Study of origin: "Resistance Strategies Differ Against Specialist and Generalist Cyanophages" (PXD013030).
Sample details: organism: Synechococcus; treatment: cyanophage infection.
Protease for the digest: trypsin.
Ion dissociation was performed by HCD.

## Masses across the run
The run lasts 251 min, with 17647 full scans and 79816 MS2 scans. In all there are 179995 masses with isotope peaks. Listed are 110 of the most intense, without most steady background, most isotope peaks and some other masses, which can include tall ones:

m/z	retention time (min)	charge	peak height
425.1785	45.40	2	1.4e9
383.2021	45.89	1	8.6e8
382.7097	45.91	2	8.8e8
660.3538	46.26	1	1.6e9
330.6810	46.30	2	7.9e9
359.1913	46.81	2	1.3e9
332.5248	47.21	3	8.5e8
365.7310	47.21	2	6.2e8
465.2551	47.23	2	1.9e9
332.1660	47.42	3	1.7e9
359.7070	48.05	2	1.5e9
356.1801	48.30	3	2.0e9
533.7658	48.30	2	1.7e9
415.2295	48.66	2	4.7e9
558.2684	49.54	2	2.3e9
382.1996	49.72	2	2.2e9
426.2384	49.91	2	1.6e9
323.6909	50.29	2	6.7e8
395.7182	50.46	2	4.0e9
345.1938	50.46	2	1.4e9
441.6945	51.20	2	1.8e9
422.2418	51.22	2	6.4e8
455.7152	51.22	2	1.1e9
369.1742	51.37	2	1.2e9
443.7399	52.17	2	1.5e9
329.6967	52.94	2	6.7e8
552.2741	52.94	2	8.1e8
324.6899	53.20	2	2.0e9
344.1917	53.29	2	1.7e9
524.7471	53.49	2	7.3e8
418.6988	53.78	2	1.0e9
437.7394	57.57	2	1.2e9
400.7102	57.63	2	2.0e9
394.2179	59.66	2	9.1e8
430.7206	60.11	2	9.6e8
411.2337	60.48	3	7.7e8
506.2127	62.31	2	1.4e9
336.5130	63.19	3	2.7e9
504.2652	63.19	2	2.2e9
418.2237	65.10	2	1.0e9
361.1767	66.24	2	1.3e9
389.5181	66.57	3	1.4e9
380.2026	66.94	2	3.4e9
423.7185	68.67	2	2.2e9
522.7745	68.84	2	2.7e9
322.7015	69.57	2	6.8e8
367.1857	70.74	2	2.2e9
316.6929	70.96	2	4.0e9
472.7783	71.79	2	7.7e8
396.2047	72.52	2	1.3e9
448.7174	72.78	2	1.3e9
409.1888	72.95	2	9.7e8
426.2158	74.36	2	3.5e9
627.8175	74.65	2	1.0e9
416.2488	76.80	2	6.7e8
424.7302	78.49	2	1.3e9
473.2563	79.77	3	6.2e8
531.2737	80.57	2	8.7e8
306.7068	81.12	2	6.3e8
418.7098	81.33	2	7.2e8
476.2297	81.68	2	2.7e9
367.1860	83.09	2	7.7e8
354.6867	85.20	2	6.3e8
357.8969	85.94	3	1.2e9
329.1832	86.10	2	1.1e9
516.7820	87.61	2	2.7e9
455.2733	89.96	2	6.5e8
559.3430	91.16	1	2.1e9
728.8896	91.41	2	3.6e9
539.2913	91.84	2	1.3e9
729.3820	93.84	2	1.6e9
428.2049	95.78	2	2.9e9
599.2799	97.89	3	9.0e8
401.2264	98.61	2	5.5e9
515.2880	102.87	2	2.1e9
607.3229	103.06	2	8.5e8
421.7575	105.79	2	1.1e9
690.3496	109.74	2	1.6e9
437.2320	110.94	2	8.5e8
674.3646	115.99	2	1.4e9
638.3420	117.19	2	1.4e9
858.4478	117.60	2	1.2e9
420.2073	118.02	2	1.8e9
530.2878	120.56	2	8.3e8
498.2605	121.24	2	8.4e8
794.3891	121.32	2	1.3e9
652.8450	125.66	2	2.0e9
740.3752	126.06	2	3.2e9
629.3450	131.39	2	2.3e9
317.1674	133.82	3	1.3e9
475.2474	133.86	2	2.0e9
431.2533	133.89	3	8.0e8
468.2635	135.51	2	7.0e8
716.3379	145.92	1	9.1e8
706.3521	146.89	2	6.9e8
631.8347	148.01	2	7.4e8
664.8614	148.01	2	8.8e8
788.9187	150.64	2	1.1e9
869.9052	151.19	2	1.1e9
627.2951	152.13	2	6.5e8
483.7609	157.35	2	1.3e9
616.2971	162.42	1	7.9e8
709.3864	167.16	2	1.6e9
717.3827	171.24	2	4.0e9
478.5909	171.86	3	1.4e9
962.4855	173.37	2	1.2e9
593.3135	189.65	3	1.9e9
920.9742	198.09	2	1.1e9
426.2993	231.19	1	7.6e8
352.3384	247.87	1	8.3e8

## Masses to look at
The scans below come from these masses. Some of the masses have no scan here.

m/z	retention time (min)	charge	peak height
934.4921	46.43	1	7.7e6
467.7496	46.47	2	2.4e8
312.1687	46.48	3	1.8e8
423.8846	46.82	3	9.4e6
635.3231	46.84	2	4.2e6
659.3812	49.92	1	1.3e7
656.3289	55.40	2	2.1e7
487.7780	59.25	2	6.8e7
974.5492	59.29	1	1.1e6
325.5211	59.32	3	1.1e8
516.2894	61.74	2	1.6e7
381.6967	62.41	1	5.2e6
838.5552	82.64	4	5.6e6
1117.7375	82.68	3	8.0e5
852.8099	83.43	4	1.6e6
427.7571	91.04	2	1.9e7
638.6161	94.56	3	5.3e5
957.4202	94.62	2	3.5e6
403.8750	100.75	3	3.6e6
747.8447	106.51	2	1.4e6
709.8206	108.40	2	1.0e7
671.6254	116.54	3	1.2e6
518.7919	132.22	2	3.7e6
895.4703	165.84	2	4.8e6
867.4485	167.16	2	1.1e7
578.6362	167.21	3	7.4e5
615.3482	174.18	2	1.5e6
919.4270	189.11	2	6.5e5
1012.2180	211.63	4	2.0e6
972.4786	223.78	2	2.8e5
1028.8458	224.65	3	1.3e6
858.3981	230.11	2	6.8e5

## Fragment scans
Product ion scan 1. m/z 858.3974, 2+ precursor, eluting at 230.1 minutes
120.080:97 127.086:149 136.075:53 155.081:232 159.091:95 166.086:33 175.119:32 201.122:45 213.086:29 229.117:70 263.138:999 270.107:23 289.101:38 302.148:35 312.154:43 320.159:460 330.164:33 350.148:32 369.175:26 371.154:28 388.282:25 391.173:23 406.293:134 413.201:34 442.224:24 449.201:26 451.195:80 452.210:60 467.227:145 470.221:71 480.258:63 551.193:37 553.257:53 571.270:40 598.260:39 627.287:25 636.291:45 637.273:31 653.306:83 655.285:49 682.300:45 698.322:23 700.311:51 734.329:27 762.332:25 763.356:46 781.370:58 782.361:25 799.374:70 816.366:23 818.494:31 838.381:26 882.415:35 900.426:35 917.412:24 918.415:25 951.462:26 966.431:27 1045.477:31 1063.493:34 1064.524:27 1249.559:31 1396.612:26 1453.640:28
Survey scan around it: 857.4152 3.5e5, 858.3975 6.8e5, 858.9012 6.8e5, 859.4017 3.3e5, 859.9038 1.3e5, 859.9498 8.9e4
Peak labels: 120.080 (imm(F)), 127.086 (internal-GP-CO), 136.075 (imm(Y)), 155.081 (internal-GP), 159.091 (imm(W)), 166.086 (y1), 201.122 (a2), 213.086 (internal-PD), 229.117 (b2), 263.138 (y2), 270.107 (internal-GPD), 302.148 (y3-H2O), 312.154 (b3-H2O), 320.159 (y3), 330.164 (b3), 350.148 (internal-YW), 369.175 (internal-GPDV), 371.154 (internal-TGPD), 391.173 (internal-WFG), 413.201 (b4-H2O), 451.195 (internal-TYW), 467.227 (y4), 470.221 (b5-H2O), 598.260 (internal-TYWF), 653.306 (y5), 682.300 (b7-H2O), 700.311 (b7), 781.370 (b8-H2O), 799.374 (b8), 816.366 (y6), 882.415 (b9-H2O), 900.426 (b9), 917.412 (y7), 918.415 (y7 iso1), 1045.477 (b10-H2O), 1063.493 (b10), 1249.559 (b11)
Putative peptide: VETTGPDVTYWFGPF [99%]

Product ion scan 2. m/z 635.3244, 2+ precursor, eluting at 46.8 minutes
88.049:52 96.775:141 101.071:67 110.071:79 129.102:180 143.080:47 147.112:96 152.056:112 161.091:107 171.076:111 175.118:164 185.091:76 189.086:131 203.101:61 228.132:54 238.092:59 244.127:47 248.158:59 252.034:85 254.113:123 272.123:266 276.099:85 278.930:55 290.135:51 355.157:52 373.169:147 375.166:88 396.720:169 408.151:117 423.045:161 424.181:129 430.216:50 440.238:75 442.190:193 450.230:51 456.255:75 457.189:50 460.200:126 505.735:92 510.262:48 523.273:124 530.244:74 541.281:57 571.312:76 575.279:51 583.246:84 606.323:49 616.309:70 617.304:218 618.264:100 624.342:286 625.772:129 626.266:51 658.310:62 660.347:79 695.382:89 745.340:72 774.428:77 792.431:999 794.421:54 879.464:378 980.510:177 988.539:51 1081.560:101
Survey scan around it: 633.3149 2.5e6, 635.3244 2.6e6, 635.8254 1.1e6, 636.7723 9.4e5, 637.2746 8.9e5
Peak labels: 110.071 (imm(H)), 129.102 (y1-H2O), 147.112 (y1), 161.091 (a2), 171.076 (b2-H2O), 185.091 (internal-SP), 189.086 (b2), 203.101 (internal-TT), 272.123 (b3-H2O), 290.135 (b3), 373.169 (b4-H2O), 396.720 (y8++), 440.238 (y9++), 456.255 (y4), 460.200 (b5-H2O), 510.262 (y5-NH3), 541.281 (y11++), 624.342 (y6), 695.382 (y7), 774.428 (y8-H2O), 792.431 (y8), 879.464 (y9), 980.510 (y10), 1081.560 (y11)
Putative peptide: TSTTSPAPAHTAK [99%]

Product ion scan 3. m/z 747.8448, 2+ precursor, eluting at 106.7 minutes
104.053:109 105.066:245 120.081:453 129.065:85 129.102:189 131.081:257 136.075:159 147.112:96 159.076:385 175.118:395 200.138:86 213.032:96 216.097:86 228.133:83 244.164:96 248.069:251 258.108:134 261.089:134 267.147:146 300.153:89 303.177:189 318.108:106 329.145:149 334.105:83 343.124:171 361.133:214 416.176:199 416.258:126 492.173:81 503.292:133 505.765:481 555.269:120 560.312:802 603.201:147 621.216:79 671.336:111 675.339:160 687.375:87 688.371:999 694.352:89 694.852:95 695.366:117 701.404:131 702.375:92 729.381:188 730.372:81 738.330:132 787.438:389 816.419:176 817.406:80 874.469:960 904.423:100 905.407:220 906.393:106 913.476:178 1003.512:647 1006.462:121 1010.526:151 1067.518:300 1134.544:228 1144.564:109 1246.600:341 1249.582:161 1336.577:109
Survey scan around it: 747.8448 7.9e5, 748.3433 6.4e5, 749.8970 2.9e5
Peak labels: 104.053 (imm(M)), 131.081 (a2), 159.076 (b2), 175.118 (y1), 200.138 (internal-VQ-CO), 228.133 (internal-VQ), 261.089 (internal-ME), 303.177 (y2), 334.105 (internal-SDM), 343.124 (b4-H2O), 361.133 (b4), 416.258 (y3), 492.173 (b5), 503.292 (y4), 560.312 (y5), 603.201 (b6-H2O), 621.216 (b6), 688.371 (y6), 787.438 (y7), 874.469 (y8), 1003.512 (y9), 1134.544 (y10), 1249.582 (y11)
Putative peptide: SASDMESVQGSIQR [99%]

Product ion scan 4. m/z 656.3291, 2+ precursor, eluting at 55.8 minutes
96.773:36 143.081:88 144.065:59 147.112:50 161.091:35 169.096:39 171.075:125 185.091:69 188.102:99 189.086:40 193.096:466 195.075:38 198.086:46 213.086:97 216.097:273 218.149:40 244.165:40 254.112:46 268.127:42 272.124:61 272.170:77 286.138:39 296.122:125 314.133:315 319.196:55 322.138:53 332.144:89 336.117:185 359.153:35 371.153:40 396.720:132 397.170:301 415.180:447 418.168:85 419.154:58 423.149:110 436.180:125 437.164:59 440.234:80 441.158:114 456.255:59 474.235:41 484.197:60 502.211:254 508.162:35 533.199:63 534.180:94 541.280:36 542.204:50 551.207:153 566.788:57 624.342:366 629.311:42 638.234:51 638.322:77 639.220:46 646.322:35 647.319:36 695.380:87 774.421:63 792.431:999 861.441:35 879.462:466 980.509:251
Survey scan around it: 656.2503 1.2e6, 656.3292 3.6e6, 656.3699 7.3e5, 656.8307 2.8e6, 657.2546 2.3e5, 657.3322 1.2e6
Relative to scan 2, this peptide measures about 42.01 Da heavier. Recurring here: scan 2's y6, y7, y8, y8++, y9, y9++, y10 and y11++. Shifted by that mass: scan 2's b3 to 332.144.
Peak labels: 144.065 (b1), 147.112 (y1), 161.091 (internal-ST-CO), 169.096 (internal-PA), 171.075 (internal-ST-H2O), 185.091 (internal-SP), 189.086 (internal-ST), 213.086 (b2-H2O), 218.149 (y2), 268.127 (internal-TSP-H2O), 286.138 (internal-TSP), 314.133 (b3-H2O), 319.196 (y3), 332.144 (b3), 396.720 (y8++), 415.180 (b4-H2O), 440.234 (y9++), 456.255 (y4), 502.211 (b5-H2O), 541.280 (y11++), 624.342 (y6), 647.319 (p-H2O++), 695.380 (y7), 774.421 (y8-H2O), 792.431 (y8), 879.462 (y9), 980.509 (y10)
Putative peptide: [+42.0106]-TSTTSPAPAHTAK [99%]

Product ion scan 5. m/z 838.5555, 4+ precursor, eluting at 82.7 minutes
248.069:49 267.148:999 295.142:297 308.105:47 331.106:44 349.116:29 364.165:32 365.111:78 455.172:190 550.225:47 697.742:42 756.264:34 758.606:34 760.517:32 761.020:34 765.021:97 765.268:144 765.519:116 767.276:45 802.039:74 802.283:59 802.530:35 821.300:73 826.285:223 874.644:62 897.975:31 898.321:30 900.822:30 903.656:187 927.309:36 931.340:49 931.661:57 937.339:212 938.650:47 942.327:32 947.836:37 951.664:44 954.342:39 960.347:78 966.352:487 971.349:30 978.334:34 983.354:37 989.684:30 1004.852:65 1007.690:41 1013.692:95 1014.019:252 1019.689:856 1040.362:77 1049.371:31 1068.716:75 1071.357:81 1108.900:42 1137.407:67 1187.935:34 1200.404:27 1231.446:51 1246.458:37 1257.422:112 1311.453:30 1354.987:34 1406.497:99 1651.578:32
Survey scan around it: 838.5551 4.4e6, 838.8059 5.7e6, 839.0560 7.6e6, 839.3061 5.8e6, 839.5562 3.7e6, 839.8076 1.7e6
Peak labels: 248.069 (internal-C[+57.0215]S), 267.148 (a2), 295.142 (b2), 308.105 (internal-FC[+57.0215]), 331.106 (internal-C[+57.0215]ST-H2O), 349.116 (internal-C[+57.0215]ST), 365.111 (y3), 455.172 (b3), 550.225 (y4), 697.742 (y12++), 758.606 (y20+++), 765.021 (y27++++), 765.268 (y27++++ iso1), 765.519 (y27++++ iso2), 767.276 (y6), 821.300 (y22+++), 826.285 (y14++), 874.644 (y23+++), 903.656 (y24+++), 927.309 (y7), 937.339 (y25+++), 947.836 (y16++), 966.352 (y26+++), 1004.852 (y17++), 1019.689 (y27+++), 1040.362 (y18++), 1068.716 (b28+++), 1071.357 (y9), 1108.900 (y19++), 1137.407 (y20++), 1187.935 (y21++), 1200.404 (y10), 1231.446 (y22++), 1257.422 (y11), 1311.453 (y23++), 1354.987 (y24++), 1651.578 (y14)
Putative peptide: FFC[+57.0215]STSC[+57.0215]STGHANNEPC[+57.0215]HGEGSC[+57.0215]GC[+57.0215]K[+57.0215]C[+57.0215]GE [85%]

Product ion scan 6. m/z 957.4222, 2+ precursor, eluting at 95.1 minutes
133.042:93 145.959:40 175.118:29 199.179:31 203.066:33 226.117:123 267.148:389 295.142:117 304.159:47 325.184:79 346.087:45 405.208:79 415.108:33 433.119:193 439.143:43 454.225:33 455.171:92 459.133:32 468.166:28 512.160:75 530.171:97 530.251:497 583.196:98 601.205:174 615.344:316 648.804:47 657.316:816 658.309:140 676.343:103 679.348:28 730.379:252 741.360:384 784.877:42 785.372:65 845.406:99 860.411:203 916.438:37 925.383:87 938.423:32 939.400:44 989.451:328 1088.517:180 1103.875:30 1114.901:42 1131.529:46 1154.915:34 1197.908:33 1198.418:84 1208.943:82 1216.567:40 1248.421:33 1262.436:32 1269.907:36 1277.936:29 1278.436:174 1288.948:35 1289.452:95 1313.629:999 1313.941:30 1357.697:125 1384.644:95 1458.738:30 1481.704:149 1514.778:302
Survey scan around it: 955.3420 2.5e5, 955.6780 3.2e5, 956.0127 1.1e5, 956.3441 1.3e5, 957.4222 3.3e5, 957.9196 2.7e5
Peak labels: 175.118 (y1), 203.066 (a2), 226.117 (internal-PQ), 304.159 (y2), 325.184 (internal-PQV), 346.087 (b3), 415.108 (b4-H2O), 433.119 (b4), 454.225 (internal-PQVE), 512.160 (b5-H2O), 530.171 (b5), 530.251 (y4), 583.196 (b6-H2O), 601.205 (b6), 648.804 (y11-NH3++), 657.316 (y11++), 658.309 (y5), 741.360 (y13++), 784.877 (y14++), 785.372 (y14++ iso1), 860.411 (y7), 925.383 (b9), 989.451 (y8), 1088.517 (y9), 1216.567 (y10), 1313.629 (y11), 1384.644 (y12), 1481.704 (y13)
Putative peptide: DDDSPAPQVETTQPEER [99%]

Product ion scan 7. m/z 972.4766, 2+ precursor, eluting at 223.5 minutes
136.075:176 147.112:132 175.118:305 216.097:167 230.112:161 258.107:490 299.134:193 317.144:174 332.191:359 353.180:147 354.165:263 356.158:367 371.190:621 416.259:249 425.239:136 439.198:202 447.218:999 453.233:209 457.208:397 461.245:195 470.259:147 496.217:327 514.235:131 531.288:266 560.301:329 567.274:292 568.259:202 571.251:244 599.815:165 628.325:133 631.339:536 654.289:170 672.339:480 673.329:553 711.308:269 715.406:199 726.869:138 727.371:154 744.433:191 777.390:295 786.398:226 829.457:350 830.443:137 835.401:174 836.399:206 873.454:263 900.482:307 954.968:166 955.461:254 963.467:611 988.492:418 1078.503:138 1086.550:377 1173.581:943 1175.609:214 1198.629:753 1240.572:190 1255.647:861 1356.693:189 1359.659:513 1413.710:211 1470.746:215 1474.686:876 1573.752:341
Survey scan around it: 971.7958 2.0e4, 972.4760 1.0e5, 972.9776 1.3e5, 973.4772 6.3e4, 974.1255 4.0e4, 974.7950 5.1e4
Peak labels: 175.118 (y1), 230.112 (a2), 258.107 (b2), 353.180 (b3-H2O), 354.165 (b3-NH3), 371.190 (b3), 416.259 (y3), 453.233 (b4-NH3), 470.259 (b4), 531.288 (y4), 567.274 (b5-H2O), 568.259 (b5-NH3), 715.406 (y6), 829.457 (y7), 835.401 (y15-NH3++), 900.482 (y8), 963.467 (p-H2O++), 1086.550 (y10), 1173.581 (y11), 1359.659 (y12), 1474.686 (y13), 1573.752 (y14)
Putative peptide: QELVDWSDAANALDQLR [99%]

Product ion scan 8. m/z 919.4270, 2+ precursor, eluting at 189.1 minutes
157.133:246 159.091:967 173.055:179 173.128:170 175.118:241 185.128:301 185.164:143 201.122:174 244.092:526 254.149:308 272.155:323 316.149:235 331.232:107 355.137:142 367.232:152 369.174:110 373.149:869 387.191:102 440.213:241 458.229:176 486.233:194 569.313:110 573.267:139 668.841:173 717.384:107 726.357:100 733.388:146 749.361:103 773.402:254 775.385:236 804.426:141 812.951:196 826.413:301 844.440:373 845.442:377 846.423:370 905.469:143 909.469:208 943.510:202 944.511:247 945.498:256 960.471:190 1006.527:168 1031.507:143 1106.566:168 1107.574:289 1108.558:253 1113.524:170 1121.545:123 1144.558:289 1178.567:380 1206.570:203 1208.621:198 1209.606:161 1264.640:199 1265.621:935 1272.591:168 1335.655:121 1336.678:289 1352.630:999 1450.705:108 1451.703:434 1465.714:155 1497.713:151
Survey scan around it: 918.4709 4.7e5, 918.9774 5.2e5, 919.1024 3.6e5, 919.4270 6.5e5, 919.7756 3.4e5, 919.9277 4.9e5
Peak labels: 159.091 (imm(W)), 331.232 (y3), 355.137 (b3-H2O), 373.149 (b3), 486.233 (b4), 573.267 (b5), 733.388 (y6), 804.426 (y7), 905.469 (y8), 1006.527 (y9), 1121.545 (y10), 1178.567 (y11), 1352.630 (y13), 1465.714 (y14)
Putative peptide: ADWLSSGDTTAC[+57.0215]LEALK [90%]

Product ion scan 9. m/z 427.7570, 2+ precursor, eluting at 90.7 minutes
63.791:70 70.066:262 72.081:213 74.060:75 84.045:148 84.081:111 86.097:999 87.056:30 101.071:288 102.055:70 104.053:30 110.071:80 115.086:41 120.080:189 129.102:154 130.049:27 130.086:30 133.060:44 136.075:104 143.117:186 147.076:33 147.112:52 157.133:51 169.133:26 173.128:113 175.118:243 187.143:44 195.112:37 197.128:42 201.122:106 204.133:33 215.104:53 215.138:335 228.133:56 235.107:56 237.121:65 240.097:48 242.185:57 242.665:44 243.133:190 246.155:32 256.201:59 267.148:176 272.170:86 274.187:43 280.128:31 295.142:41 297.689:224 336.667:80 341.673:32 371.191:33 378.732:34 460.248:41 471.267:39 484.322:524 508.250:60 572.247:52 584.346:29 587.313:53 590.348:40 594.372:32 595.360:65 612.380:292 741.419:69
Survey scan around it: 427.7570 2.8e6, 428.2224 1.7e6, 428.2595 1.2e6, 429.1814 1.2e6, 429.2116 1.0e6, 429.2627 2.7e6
Peak labels: 70.066 (imm(P)), 72.081 (imm(V)), 84.045 (imm(E-H2O)), 86.097 (imm(L/I)), 101.071 (imm(Q)), 102.055 (imm(E)), 175.118 (y1), 215.138 (a2), 242.665 (y4++), 243.133 (b2), 274.187 (y2), 371.191 (b3), 484.322 (y4), 595.360 (y5-NH3), 612.380 (y5), 741.419 (y6)
Putative peptide: LEQPLVR [99%]

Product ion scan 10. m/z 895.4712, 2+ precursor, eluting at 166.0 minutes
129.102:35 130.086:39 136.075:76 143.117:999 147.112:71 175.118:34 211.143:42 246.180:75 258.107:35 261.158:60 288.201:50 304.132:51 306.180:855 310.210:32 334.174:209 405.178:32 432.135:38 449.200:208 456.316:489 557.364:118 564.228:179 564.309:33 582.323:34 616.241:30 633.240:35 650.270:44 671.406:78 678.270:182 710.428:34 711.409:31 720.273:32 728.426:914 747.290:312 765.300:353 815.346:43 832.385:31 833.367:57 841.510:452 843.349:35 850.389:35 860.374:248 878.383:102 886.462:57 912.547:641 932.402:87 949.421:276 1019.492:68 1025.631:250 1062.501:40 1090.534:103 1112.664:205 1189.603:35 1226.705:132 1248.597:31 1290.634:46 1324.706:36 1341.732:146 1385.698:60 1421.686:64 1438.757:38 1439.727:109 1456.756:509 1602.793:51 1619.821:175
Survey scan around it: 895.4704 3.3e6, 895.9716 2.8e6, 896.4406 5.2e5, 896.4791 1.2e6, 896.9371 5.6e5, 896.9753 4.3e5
Peak labels: 129.102 (y1-H2O), 130.086 (y1-NH3), 136.075 (imm(Y)), 143.117 (a1), 147.112 (y1), 211.143 (internal-PL), 246.180 (y2), 306.180 (a2), 310.210 (internal-PLV), 334.174 (b2), 432.135 (internal-DDNS), 449.200 (b3), 456.316 (y4), 557.364 (y5), 564.228 (b4), 650.270 (a5), 671.406 (y6), 678.270 (b5), 728.426 (y7), 747.290 (b6-H2O), 765.300 (b6), 841.510 (y8), 850.389 (a7), 860.374 (b7-H2O), 878.383 (b7), 886.462 (p-H2O++), 912.547 (y9), 932.402 (b8-NH3), 949.421 (b8), 1025.631 (y10), 1062.501 (b9), 1112.664 (y11), 1226.705 (y12), 1324.706 (y13-NH3), 1341.732 (y13), 1438.757 (y14-H2O), 1439.727 (y14-NH3), 1456.756 (y14), 1602.793 (y15-NH3), 1619.821 (y15)
Putative peptide: [+57.0215]-IYDDNSLAIGNTPLVK [80%]

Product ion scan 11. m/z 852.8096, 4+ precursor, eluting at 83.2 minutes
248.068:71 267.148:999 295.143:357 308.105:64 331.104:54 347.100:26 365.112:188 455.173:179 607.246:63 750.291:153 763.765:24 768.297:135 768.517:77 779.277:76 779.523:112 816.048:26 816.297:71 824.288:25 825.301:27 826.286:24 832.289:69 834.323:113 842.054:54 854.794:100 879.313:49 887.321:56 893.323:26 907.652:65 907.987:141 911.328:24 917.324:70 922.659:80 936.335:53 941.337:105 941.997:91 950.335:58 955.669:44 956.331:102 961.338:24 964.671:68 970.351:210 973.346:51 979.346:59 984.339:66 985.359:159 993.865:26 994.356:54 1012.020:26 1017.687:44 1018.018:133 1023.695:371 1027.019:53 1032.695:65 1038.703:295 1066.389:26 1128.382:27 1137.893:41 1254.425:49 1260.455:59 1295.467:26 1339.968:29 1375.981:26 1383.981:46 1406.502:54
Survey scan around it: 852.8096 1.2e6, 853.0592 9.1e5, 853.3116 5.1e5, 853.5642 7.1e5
Peak labels: 248.068 (internal-C[+57.0215]S), 267.148 (a2), 295.143 (b2), 308.105 (internal-FC[+57.0215]), 347.100 (y3-H2O), 365.112 (y3), 455.173 (b3), 607.246 (y4), 779.277 (y27++++), 779.523 (y27++++ iso1), 824.288 (y6), 854.794 (y14++), 922.659 (y24+++), 956.331 (y25+++), 970.351 (b17-H2O++), 985.359 (y26+++), 1038.703 (y27+++), 1128.382 (y9), 1339.968 (y23++)
Putative peptide: FFC[+57.0215]STSC[+57.0215]STGHANNEPC[+57.0215]HGEGSC[+57.0215]GC[+57.0215]K[+114.0317]C[+57.0215]GE [40%]

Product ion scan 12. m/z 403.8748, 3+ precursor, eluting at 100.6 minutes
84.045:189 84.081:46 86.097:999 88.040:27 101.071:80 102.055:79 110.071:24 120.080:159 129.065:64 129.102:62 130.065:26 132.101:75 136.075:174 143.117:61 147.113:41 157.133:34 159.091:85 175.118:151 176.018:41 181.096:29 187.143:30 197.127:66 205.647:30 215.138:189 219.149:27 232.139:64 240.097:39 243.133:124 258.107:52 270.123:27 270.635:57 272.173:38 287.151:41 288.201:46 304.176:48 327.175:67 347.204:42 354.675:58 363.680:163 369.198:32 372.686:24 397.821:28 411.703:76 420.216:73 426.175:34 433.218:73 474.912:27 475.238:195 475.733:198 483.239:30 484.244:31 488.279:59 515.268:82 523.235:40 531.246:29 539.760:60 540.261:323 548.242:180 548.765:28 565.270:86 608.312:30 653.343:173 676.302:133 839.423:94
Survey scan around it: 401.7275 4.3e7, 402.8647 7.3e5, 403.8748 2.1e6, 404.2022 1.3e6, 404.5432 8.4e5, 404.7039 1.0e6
Peak labels: 84.045 (imm(E-H2O)), 86.097 (imm(L/I)), 101.071 (imm(Q)), 102.055 (imm(E)), 110.071 (imm(H)), 159.091 (imm(W)), 175.118 (y1), 215.138 (a2), 232.139 (y2), 240.097 (internal-EQ-H2O), 243.133 (b2), 258.107 (internal-EQ), 270.635 (y5++), 327.175 (y6++), 369.198 (y3), 411.703 (y7-NH3++), 420.216 (y7++), 475.733 (y8-NH3++), 483.239 (y4), 484.244 (y8++), 523.235 (y5-NH3), 539.760 (y9-H2O++), 540.261 (y5), 548.765 (y9++), 653.343 (y6), 839.423 (y7)
Putative peptide: IEQWLGNHGR [99%]

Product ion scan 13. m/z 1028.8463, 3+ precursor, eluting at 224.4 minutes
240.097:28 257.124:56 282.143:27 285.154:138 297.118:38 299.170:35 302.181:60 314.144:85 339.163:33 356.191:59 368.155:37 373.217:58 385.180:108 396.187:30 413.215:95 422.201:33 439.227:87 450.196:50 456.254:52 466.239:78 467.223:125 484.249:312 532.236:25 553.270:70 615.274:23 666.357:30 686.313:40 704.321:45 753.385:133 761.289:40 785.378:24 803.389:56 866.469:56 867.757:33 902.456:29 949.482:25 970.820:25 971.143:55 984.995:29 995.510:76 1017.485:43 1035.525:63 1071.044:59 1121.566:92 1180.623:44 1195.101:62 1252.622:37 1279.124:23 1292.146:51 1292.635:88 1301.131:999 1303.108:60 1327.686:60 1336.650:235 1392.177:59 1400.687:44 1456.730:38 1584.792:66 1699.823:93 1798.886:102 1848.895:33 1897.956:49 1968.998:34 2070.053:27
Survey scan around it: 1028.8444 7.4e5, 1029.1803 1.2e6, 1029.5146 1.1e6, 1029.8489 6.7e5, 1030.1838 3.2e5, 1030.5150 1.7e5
Peak labels: 257.124 (internal-QQ), 285.154 (b3), 314.144 (internal-GQQ), 385.180 (internal-GQQA), 396.187 (b4-NH3), 413.215 (b4), 456.254 (a5), 466.239 (y3), 467.223 (b5-NH3), 484.249 (b5), 532.236 (internal-PDFTA), 553.270 (y4), 666.357 (y5), 753.385 (y6), 866.469 (y7), 949.482 (y15++), 984.995 (y16++), 995.510 (y8), 1035.525 (y17++), 1071.044 (y18++), 1121.566 (y19++), 1180.623 (y9), 1195.101 (y20++), 1252.622 (y21++), 1292.146 (y22-H2O++), 1292.635 (y22-NH3++), 1301.131 (y22++), 1327.686 (y10), 1336.650 (y23++), 1392.177 (y24-NH3++), 1400.687 (y24++), 1456.730 (y11), 1584.792 (y12), 1699.823 (y13), 1798.886 (y14), 1897.956 (y15), 1968.998 (y16), 2070.053 (y17)
Putative peptide: VGQQAPDFTATAVVDQEFK[+57.0215]EISLSQYR [90%]

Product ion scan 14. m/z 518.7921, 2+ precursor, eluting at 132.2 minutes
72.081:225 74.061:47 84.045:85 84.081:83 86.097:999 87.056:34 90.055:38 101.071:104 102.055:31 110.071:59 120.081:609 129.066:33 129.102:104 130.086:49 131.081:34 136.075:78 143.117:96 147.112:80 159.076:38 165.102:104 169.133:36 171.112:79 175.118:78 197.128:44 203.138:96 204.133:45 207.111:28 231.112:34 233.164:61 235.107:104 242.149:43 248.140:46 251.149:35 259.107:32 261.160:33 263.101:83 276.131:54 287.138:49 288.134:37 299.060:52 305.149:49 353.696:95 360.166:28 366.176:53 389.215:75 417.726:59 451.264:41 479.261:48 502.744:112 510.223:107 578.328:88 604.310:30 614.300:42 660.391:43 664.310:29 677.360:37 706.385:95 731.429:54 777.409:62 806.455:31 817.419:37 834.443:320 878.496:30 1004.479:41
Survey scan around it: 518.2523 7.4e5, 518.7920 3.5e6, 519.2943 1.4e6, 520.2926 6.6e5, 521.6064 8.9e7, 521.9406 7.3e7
Peak labels: 72.081 (imm(V)), 84.045 (imm(Q-NH3)), 86.097 (imm(L/I)), 90.055 (y1), 101.071 (imm(Q)), 110.071 (imm(H)), 129.066 (internal-AG), 143.117 (internal-GL-CO), 171.112 (internal-GL), 203.138 (y2), 242.149 (y3-H2O), 251.149 (b2), 353.696 (b6++), 366.176 (b3), 389.215 (b7++), 417.726 (b8++), 451.264 (a4), 479.261 (b4), 578.328 (b5), 706.385 (b6), 806.455 (a8), 817.419 (b8-NH3), 834.443 (b8)
Putative peptide: LHDLVQAGLA [99%]

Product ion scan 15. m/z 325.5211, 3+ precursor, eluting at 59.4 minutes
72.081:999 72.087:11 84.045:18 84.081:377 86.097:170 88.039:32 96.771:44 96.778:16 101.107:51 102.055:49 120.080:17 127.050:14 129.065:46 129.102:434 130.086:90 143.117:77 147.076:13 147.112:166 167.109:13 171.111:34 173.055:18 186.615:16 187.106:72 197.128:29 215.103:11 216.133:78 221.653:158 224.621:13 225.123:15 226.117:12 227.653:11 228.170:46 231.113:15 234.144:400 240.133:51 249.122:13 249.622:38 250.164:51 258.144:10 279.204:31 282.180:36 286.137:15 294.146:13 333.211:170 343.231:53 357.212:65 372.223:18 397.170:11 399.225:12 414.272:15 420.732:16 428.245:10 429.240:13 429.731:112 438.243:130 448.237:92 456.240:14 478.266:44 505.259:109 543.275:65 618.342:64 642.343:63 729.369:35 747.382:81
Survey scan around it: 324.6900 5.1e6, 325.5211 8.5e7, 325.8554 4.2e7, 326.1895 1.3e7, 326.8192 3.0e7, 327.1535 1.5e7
Peak labels: 72.081 (imm(V)), 84.045 (imm(E-H2O)), 84.081 (imm(K-NH3)), 86.097 (imm(L/I)), 88.039 (imm(D)), 101.107 (imm(K)), 102.055 (imm(E)), 129.102 (y1-H2O), 130.086 (y1-NH3), 143.117 (internal-LG-CO), 147.112 (y1), 167.109 (y3++), 171.111 (internal-LG), 173.055 (internal-GD), 187.106 (internal-VS), 215.103 (internal-DV), 216.133 (y2-H2O), 224.621 (y4++), 228.170 (b2), 234.144 (y2), 240.133 (internal-KE-H2O), 258.144 (internal-KE), 286.137 (internal-LGD), 333.211 (y3), 357.212 (b3), 428.245 (internal-KELG), 429.240 (y8-H2O++), 429.731 (y8-NH3++), 438.243 (y8++), 448.237 (y4), 505.259 (y5), 618.342 (y6), 642.343 (b6), 729.369 (y7-H2O), 747.382 (y7)
Putative peptide: VKELGDVSK [99%]

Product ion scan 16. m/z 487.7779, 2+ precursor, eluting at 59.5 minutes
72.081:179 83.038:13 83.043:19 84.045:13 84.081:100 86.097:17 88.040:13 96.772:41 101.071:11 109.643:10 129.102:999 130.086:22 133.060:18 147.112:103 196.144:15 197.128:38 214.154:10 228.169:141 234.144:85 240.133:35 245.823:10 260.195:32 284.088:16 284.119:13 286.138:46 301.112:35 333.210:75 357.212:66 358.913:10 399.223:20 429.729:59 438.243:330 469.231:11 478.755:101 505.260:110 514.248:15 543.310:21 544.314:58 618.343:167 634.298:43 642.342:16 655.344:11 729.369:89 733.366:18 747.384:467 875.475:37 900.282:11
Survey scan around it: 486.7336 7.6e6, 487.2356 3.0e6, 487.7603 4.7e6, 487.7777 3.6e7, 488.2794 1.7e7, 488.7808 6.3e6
Same neutral mass as scan 15, in a different charge state and at about the same time. Shared peaks include that scan's b6, y1, y2, y3, y5, y6, y7 and y8++.
Peak labels: 72.081 (imm(V)), 84.045 (imm(E-H2O)), 84.081 (imm(K-NH3)), 86.097 (imm(L/I)), 88.040 (imm(D)), 129.102 (y1-H2O), 130.086 (y1-NH3), 147.112 (y1), 228.169 (b2), 234.144 (y2), 286.138 (internal-LGD), 333.210 (y3), 357.212 (b3), 429.729 (y8-NH3++), 438.243 (y8++), 505.260 (y5), 618.343 (y6), 642.342 (b6), 729.369 (y7-H2O), 747.384 (y7), 875.475 (y8)
Putative peptide: VKELGDVSK [99%]

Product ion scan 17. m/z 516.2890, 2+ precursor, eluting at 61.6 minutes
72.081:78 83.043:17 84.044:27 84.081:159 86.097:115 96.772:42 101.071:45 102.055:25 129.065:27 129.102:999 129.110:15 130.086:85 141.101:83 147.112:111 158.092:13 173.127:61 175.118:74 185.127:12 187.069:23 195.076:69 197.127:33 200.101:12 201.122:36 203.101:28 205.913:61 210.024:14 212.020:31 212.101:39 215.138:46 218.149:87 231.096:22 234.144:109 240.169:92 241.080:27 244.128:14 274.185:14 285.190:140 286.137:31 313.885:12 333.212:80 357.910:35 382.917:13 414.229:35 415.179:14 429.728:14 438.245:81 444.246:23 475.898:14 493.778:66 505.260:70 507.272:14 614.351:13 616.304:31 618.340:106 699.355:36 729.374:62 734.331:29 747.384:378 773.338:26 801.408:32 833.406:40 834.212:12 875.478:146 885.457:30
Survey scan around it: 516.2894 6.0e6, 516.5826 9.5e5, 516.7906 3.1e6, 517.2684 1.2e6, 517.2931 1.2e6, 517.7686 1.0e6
Relative to scan 15, this peptide measures about 57.02 Da heavier. Shared peaks include scan 15's y1, y2, y3, y5, y6, y7 and y8++. Moved by the same mass: scan 15's b2 to 285.190, b3 to 414.229, b6 to 699.355.
Peak labels: 72.081 (imm(V)), 84.044 (imm(E-H2O)), 84.081 (imm(K-NH3)), 86.097 (imm(L/I)), 102.055 (imm(E)), 129.102 (a1), 130.086 (y1-NH3), 147.112 (y1), 234.144 (y2), 244.128 (y5-H2O++), 285.190 (b2), 286.137 (internal-LGD), 333.212 (y3), 414.229 (b3), 415.179 (internal-ELGD), 429.728 (y8-NH3++), 438.245 (y8++), 505.260 (y5), 507.272 (p-H2O++), 618.340 (y6), 699.355 (b6), 729.374 (y7-H2O), 747.384 (y7), 875.478 (y8), 885.457 (b8)
Putative peptide: [+57.0215]-VKELGDVSK [80%]

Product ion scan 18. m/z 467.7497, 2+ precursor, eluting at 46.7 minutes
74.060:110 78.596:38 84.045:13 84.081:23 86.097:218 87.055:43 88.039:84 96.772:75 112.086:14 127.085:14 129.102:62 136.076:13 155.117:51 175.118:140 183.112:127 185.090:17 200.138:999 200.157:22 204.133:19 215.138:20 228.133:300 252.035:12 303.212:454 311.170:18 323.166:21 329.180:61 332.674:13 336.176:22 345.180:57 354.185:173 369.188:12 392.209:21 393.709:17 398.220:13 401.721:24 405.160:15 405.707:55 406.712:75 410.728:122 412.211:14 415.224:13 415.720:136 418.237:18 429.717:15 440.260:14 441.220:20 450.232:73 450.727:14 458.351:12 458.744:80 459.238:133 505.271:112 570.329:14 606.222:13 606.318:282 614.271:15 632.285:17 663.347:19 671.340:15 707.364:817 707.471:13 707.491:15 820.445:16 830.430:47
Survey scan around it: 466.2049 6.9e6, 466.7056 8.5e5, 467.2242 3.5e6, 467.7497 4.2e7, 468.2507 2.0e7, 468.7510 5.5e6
Peak labels: 74.060 (imm(T)), 84.081 (imm(K-NH3)), 86.097 (imm(L/I)), 87.055 (a1), 88.039 (imm(D)), 112.086 (imm(R-NH3)), 175.118 (y1), 200.138 (a2), 215.138 (internal-LT), 228.133 (b2), 303.212 (y2), 311.170 (b3-H2O), 329.180 (b3), 345.180 (y6-H2O++), 354.185 (y6++), 401.721 (y7-H2O++), 405.160 (internal-TTSD), 410.728 (y7++), 412.211 (b4-H2O), 418.237 (y3), 458.744 (p-H2O++), 459.238 (p-NH3++), 505.271 (y4), 606.318 (y5), 614.271 (b6-H2O), 632.285 (b6), 707.364 (y6), 820.445 (y7)
Putative peptide: NLTTSDKR [99%]

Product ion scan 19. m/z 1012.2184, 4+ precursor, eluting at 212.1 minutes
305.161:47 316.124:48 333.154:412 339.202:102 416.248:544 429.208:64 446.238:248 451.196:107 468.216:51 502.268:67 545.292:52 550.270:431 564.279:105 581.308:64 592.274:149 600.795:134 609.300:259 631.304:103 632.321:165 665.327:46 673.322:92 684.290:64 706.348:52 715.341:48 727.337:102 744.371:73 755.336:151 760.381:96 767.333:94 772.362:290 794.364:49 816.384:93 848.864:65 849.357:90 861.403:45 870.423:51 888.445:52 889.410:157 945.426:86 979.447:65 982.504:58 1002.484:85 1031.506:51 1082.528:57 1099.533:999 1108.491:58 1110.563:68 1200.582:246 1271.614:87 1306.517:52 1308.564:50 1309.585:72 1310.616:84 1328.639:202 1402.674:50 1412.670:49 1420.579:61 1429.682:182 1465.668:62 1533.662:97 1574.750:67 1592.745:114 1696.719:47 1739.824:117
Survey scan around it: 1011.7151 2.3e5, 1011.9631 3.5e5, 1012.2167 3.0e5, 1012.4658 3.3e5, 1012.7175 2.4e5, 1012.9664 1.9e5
Peak labels: nothing assigned
Putative peptide: none found
Seems to contain ions of: NAFLYYPIQYEGQEC[+57.0215]SNNIFYTGATPNQQSEPATK/4 at m/z 1011.72, with 333.154 (b3), 416.248 (y4), 446.238 (b4), 545.292 (y5), 609.300 (b5), 632.321 (y6), 760.381 (y7), 772.362 (b6), 888.445 (y8), 982.504 (b8), 1002.484 (y9), 1099.533 (y10), 1110.563 (b9), 1200.582 (y11), 1328.639 (y13), 1402.674 (b11), 1739.824 (y16)

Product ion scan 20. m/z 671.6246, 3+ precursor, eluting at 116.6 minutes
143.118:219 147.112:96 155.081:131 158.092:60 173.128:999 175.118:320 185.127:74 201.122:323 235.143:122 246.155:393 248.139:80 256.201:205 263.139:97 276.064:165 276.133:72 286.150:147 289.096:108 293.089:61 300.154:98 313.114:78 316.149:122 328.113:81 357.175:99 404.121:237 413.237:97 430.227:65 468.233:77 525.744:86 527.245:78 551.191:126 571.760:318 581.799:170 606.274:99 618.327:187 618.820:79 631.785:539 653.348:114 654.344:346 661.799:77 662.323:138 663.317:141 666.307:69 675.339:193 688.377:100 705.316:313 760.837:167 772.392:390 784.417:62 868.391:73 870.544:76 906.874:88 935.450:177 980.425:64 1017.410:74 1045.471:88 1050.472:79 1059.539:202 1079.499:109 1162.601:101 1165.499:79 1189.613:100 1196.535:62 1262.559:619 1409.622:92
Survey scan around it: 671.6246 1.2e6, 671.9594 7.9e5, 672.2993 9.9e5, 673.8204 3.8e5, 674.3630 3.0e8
Peak labels: 158.092 (y1-NH3), 173.128 (a2), 175.118 (y1), 201.122 (b2), 246.155 (y2), 248.139 (internal-QF-CO), 276.064 (internal-DC[+57.0215]), 276.133 (internal-QF), 289.096 (internal-C[+57.0215]Q), 316.149 (b3), 328.113 (internal-PDD), 404.121 (internal-DC[+57.0215]Q), 468.233 (y7++), 525.744 (y8++), 527.245 (internal-PK[+57.0215]ED), 551.191 (internal-DC[+57.0215]QF), 631.785 (y10++), 675.339 (y5), 705.316 (y11++), 760.837 (y12-NH3++), 772.392 (y6), 906.874 (y14++), 935.450 (y7), 1050.472 (y8), 1165.499 (y9), 1262.559 (y10), 1409.622 (y11)
Putative peptide: TVDC[+57.0215]QFPDDYPK[+57.0215]EDAR [50%]; alternatively TVDC[+57.0215]QFPDDYPKE[+57.0215]DAR [10%]; alternatively TVDC[+57.0215]QFPDDYPKED[+57.0215]AR [10%]
The doubt is over which residue is modified.

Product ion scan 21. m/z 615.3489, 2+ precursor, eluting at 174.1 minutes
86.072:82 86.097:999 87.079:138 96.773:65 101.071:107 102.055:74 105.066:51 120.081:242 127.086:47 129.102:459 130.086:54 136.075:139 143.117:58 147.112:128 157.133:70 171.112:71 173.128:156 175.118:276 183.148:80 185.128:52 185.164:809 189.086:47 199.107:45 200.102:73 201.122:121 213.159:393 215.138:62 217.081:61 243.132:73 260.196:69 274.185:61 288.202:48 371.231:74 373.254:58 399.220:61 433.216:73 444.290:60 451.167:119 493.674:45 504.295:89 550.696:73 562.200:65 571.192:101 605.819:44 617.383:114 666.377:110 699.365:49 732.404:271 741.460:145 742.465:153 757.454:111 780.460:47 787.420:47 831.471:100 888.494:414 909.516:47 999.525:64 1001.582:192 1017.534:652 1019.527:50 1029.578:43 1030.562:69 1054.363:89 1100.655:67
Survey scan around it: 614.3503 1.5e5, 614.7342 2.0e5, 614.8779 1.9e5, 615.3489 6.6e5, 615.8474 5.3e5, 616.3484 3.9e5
Peak labels: 86.097 (imm(L/I)), 102.055 (imm(E)), 175.118 (y1), 185.164 (a2), 213.159 (b2), 215.138 (internal-IE-CO), 243.132 (internal-IE), 274.185 (y2), 373.254 (y3), 399.220 (b4), 504.295 (y4), 617.383 (y5), 732.404 (y6), 831.471 (y7), 888.494 (y8), 999.525 (y9-H2O), 1017.534 (y9)
Putative peptide: VIEGVDLMVVR [99%]

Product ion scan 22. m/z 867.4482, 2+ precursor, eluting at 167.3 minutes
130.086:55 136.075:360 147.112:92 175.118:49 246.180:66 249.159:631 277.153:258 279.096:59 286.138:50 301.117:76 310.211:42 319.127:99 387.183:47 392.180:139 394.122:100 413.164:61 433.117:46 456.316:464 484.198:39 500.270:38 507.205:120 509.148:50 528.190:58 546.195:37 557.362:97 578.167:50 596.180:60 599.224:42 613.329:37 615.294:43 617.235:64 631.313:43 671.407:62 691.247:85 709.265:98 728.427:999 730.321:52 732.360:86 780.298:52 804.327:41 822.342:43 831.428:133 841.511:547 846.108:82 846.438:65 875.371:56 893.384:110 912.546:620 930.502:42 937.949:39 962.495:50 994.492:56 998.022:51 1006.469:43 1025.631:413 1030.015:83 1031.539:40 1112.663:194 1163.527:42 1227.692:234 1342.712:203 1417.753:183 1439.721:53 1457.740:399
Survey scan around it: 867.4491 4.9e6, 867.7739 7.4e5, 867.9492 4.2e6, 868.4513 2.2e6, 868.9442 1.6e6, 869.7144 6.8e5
Peak labels: 130.086 (y1-NH3), 136.075 (imm(Y)), 147.112 (y1), 246.180 (y2), 249.159 (a2), 277.153 (b2), 279.096 (internal-YD), 310.211 (internal-PLV), 387.183 (internal-N[+0.9840]SLA), 392.180 (b3), 394.122 (internal-YDD), 433.117 (internal-DDN[+0.9840]S), 456.316 (y4), 507.205 (b4), 509.148 (internal-YDDN[+0.9840]), 557.362 (y5), 671.407 (y6), 691.247 (b6-H2O), 709.265 (b6), 728.427 (y7), 822.342 (b7), 841.511 (y8), 875.371 (b8-H2O), 893.384 (b8), 912.546 (y9), 1006.469 (b9), 1025.631 (y10), 1112.663 (y11), 1227.692 (y12), 1342.712 (y13), 1439.721 (y14-H2O), 1457.740 (y14)
Putative peptide: IYDDN[+0.9840]SLAIGNTPLVK [99%]

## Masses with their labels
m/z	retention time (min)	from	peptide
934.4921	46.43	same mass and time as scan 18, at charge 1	NLTTSDKR
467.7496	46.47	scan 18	NLTTSDKR
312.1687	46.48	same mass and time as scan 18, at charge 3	NLTTSDKR
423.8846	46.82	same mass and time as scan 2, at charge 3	TSTTSPAPAHTAK
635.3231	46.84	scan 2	TSTTSPAPAHTAK
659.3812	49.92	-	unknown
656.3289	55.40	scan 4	[+42.0106]-TSTTSPAPAHTAK
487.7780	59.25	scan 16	VKELGDVSK
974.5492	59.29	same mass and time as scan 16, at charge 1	VKELGDVSK
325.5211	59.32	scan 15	VKELGDVSK
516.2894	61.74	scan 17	[+57.0215]-VKELGDVSK (uncertain)
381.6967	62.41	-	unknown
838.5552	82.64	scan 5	FFC[+57.0215]STSC[+57.0215]STGHANNEPC[+57.0215]HGEGSC[+57.0215]GC[+57.0215]K[+57.0215]C[+57.0215]GE
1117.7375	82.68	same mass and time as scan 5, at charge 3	FFC[+57.0215]STSC[+57.0215]STGHANNEPC[+57.0215]HGEGSC[+57.0215]GC[+57.0215]K[+57.0215]C[+57.0215]GE
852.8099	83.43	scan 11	FFC[+57.0215]STSC[+57.0215]STGHANNEPC[+57.0215]HGEGSC[+57.0215]GC[+57.0215]K[+114.0317]C[+57.0215]GE (only a guess)
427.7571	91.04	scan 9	LEQPLVR
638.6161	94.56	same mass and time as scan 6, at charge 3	DDDSPAPQVETTQPEER
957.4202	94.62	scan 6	DDDSPAPQVETTQPEER
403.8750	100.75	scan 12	IEQWLGNHGR
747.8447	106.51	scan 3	SASDMESVQGSIQR
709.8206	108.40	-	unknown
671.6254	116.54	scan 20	TVDC[+57.0215]QFPDDYPK[+57.0215]EDAR (uncertain)
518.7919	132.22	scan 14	LHDLVQAGLA
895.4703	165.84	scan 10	[+57.0215]-IYDDNSLAIGNTPLVK (uncertain)
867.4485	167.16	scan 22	IYDDN[+0.9840]SLAIGNTPLVK
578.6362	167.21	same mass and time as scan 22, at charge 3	IYDDN[+0.9840]SLAIGNTPLVK
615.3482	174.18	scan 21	VIEGVDLMVVR
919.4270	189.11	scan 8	ADWLSSGDTTAC[+57.0215]LEALK
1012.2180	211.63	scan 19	unknown
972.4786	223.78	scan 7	QELVDWSDAANALDQLR
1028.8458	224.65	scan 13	VGQQAPDFTATAVVDQEFK[+57.0215]EISLSQYR
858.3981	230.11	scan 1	VETTGPDVTYWFGPF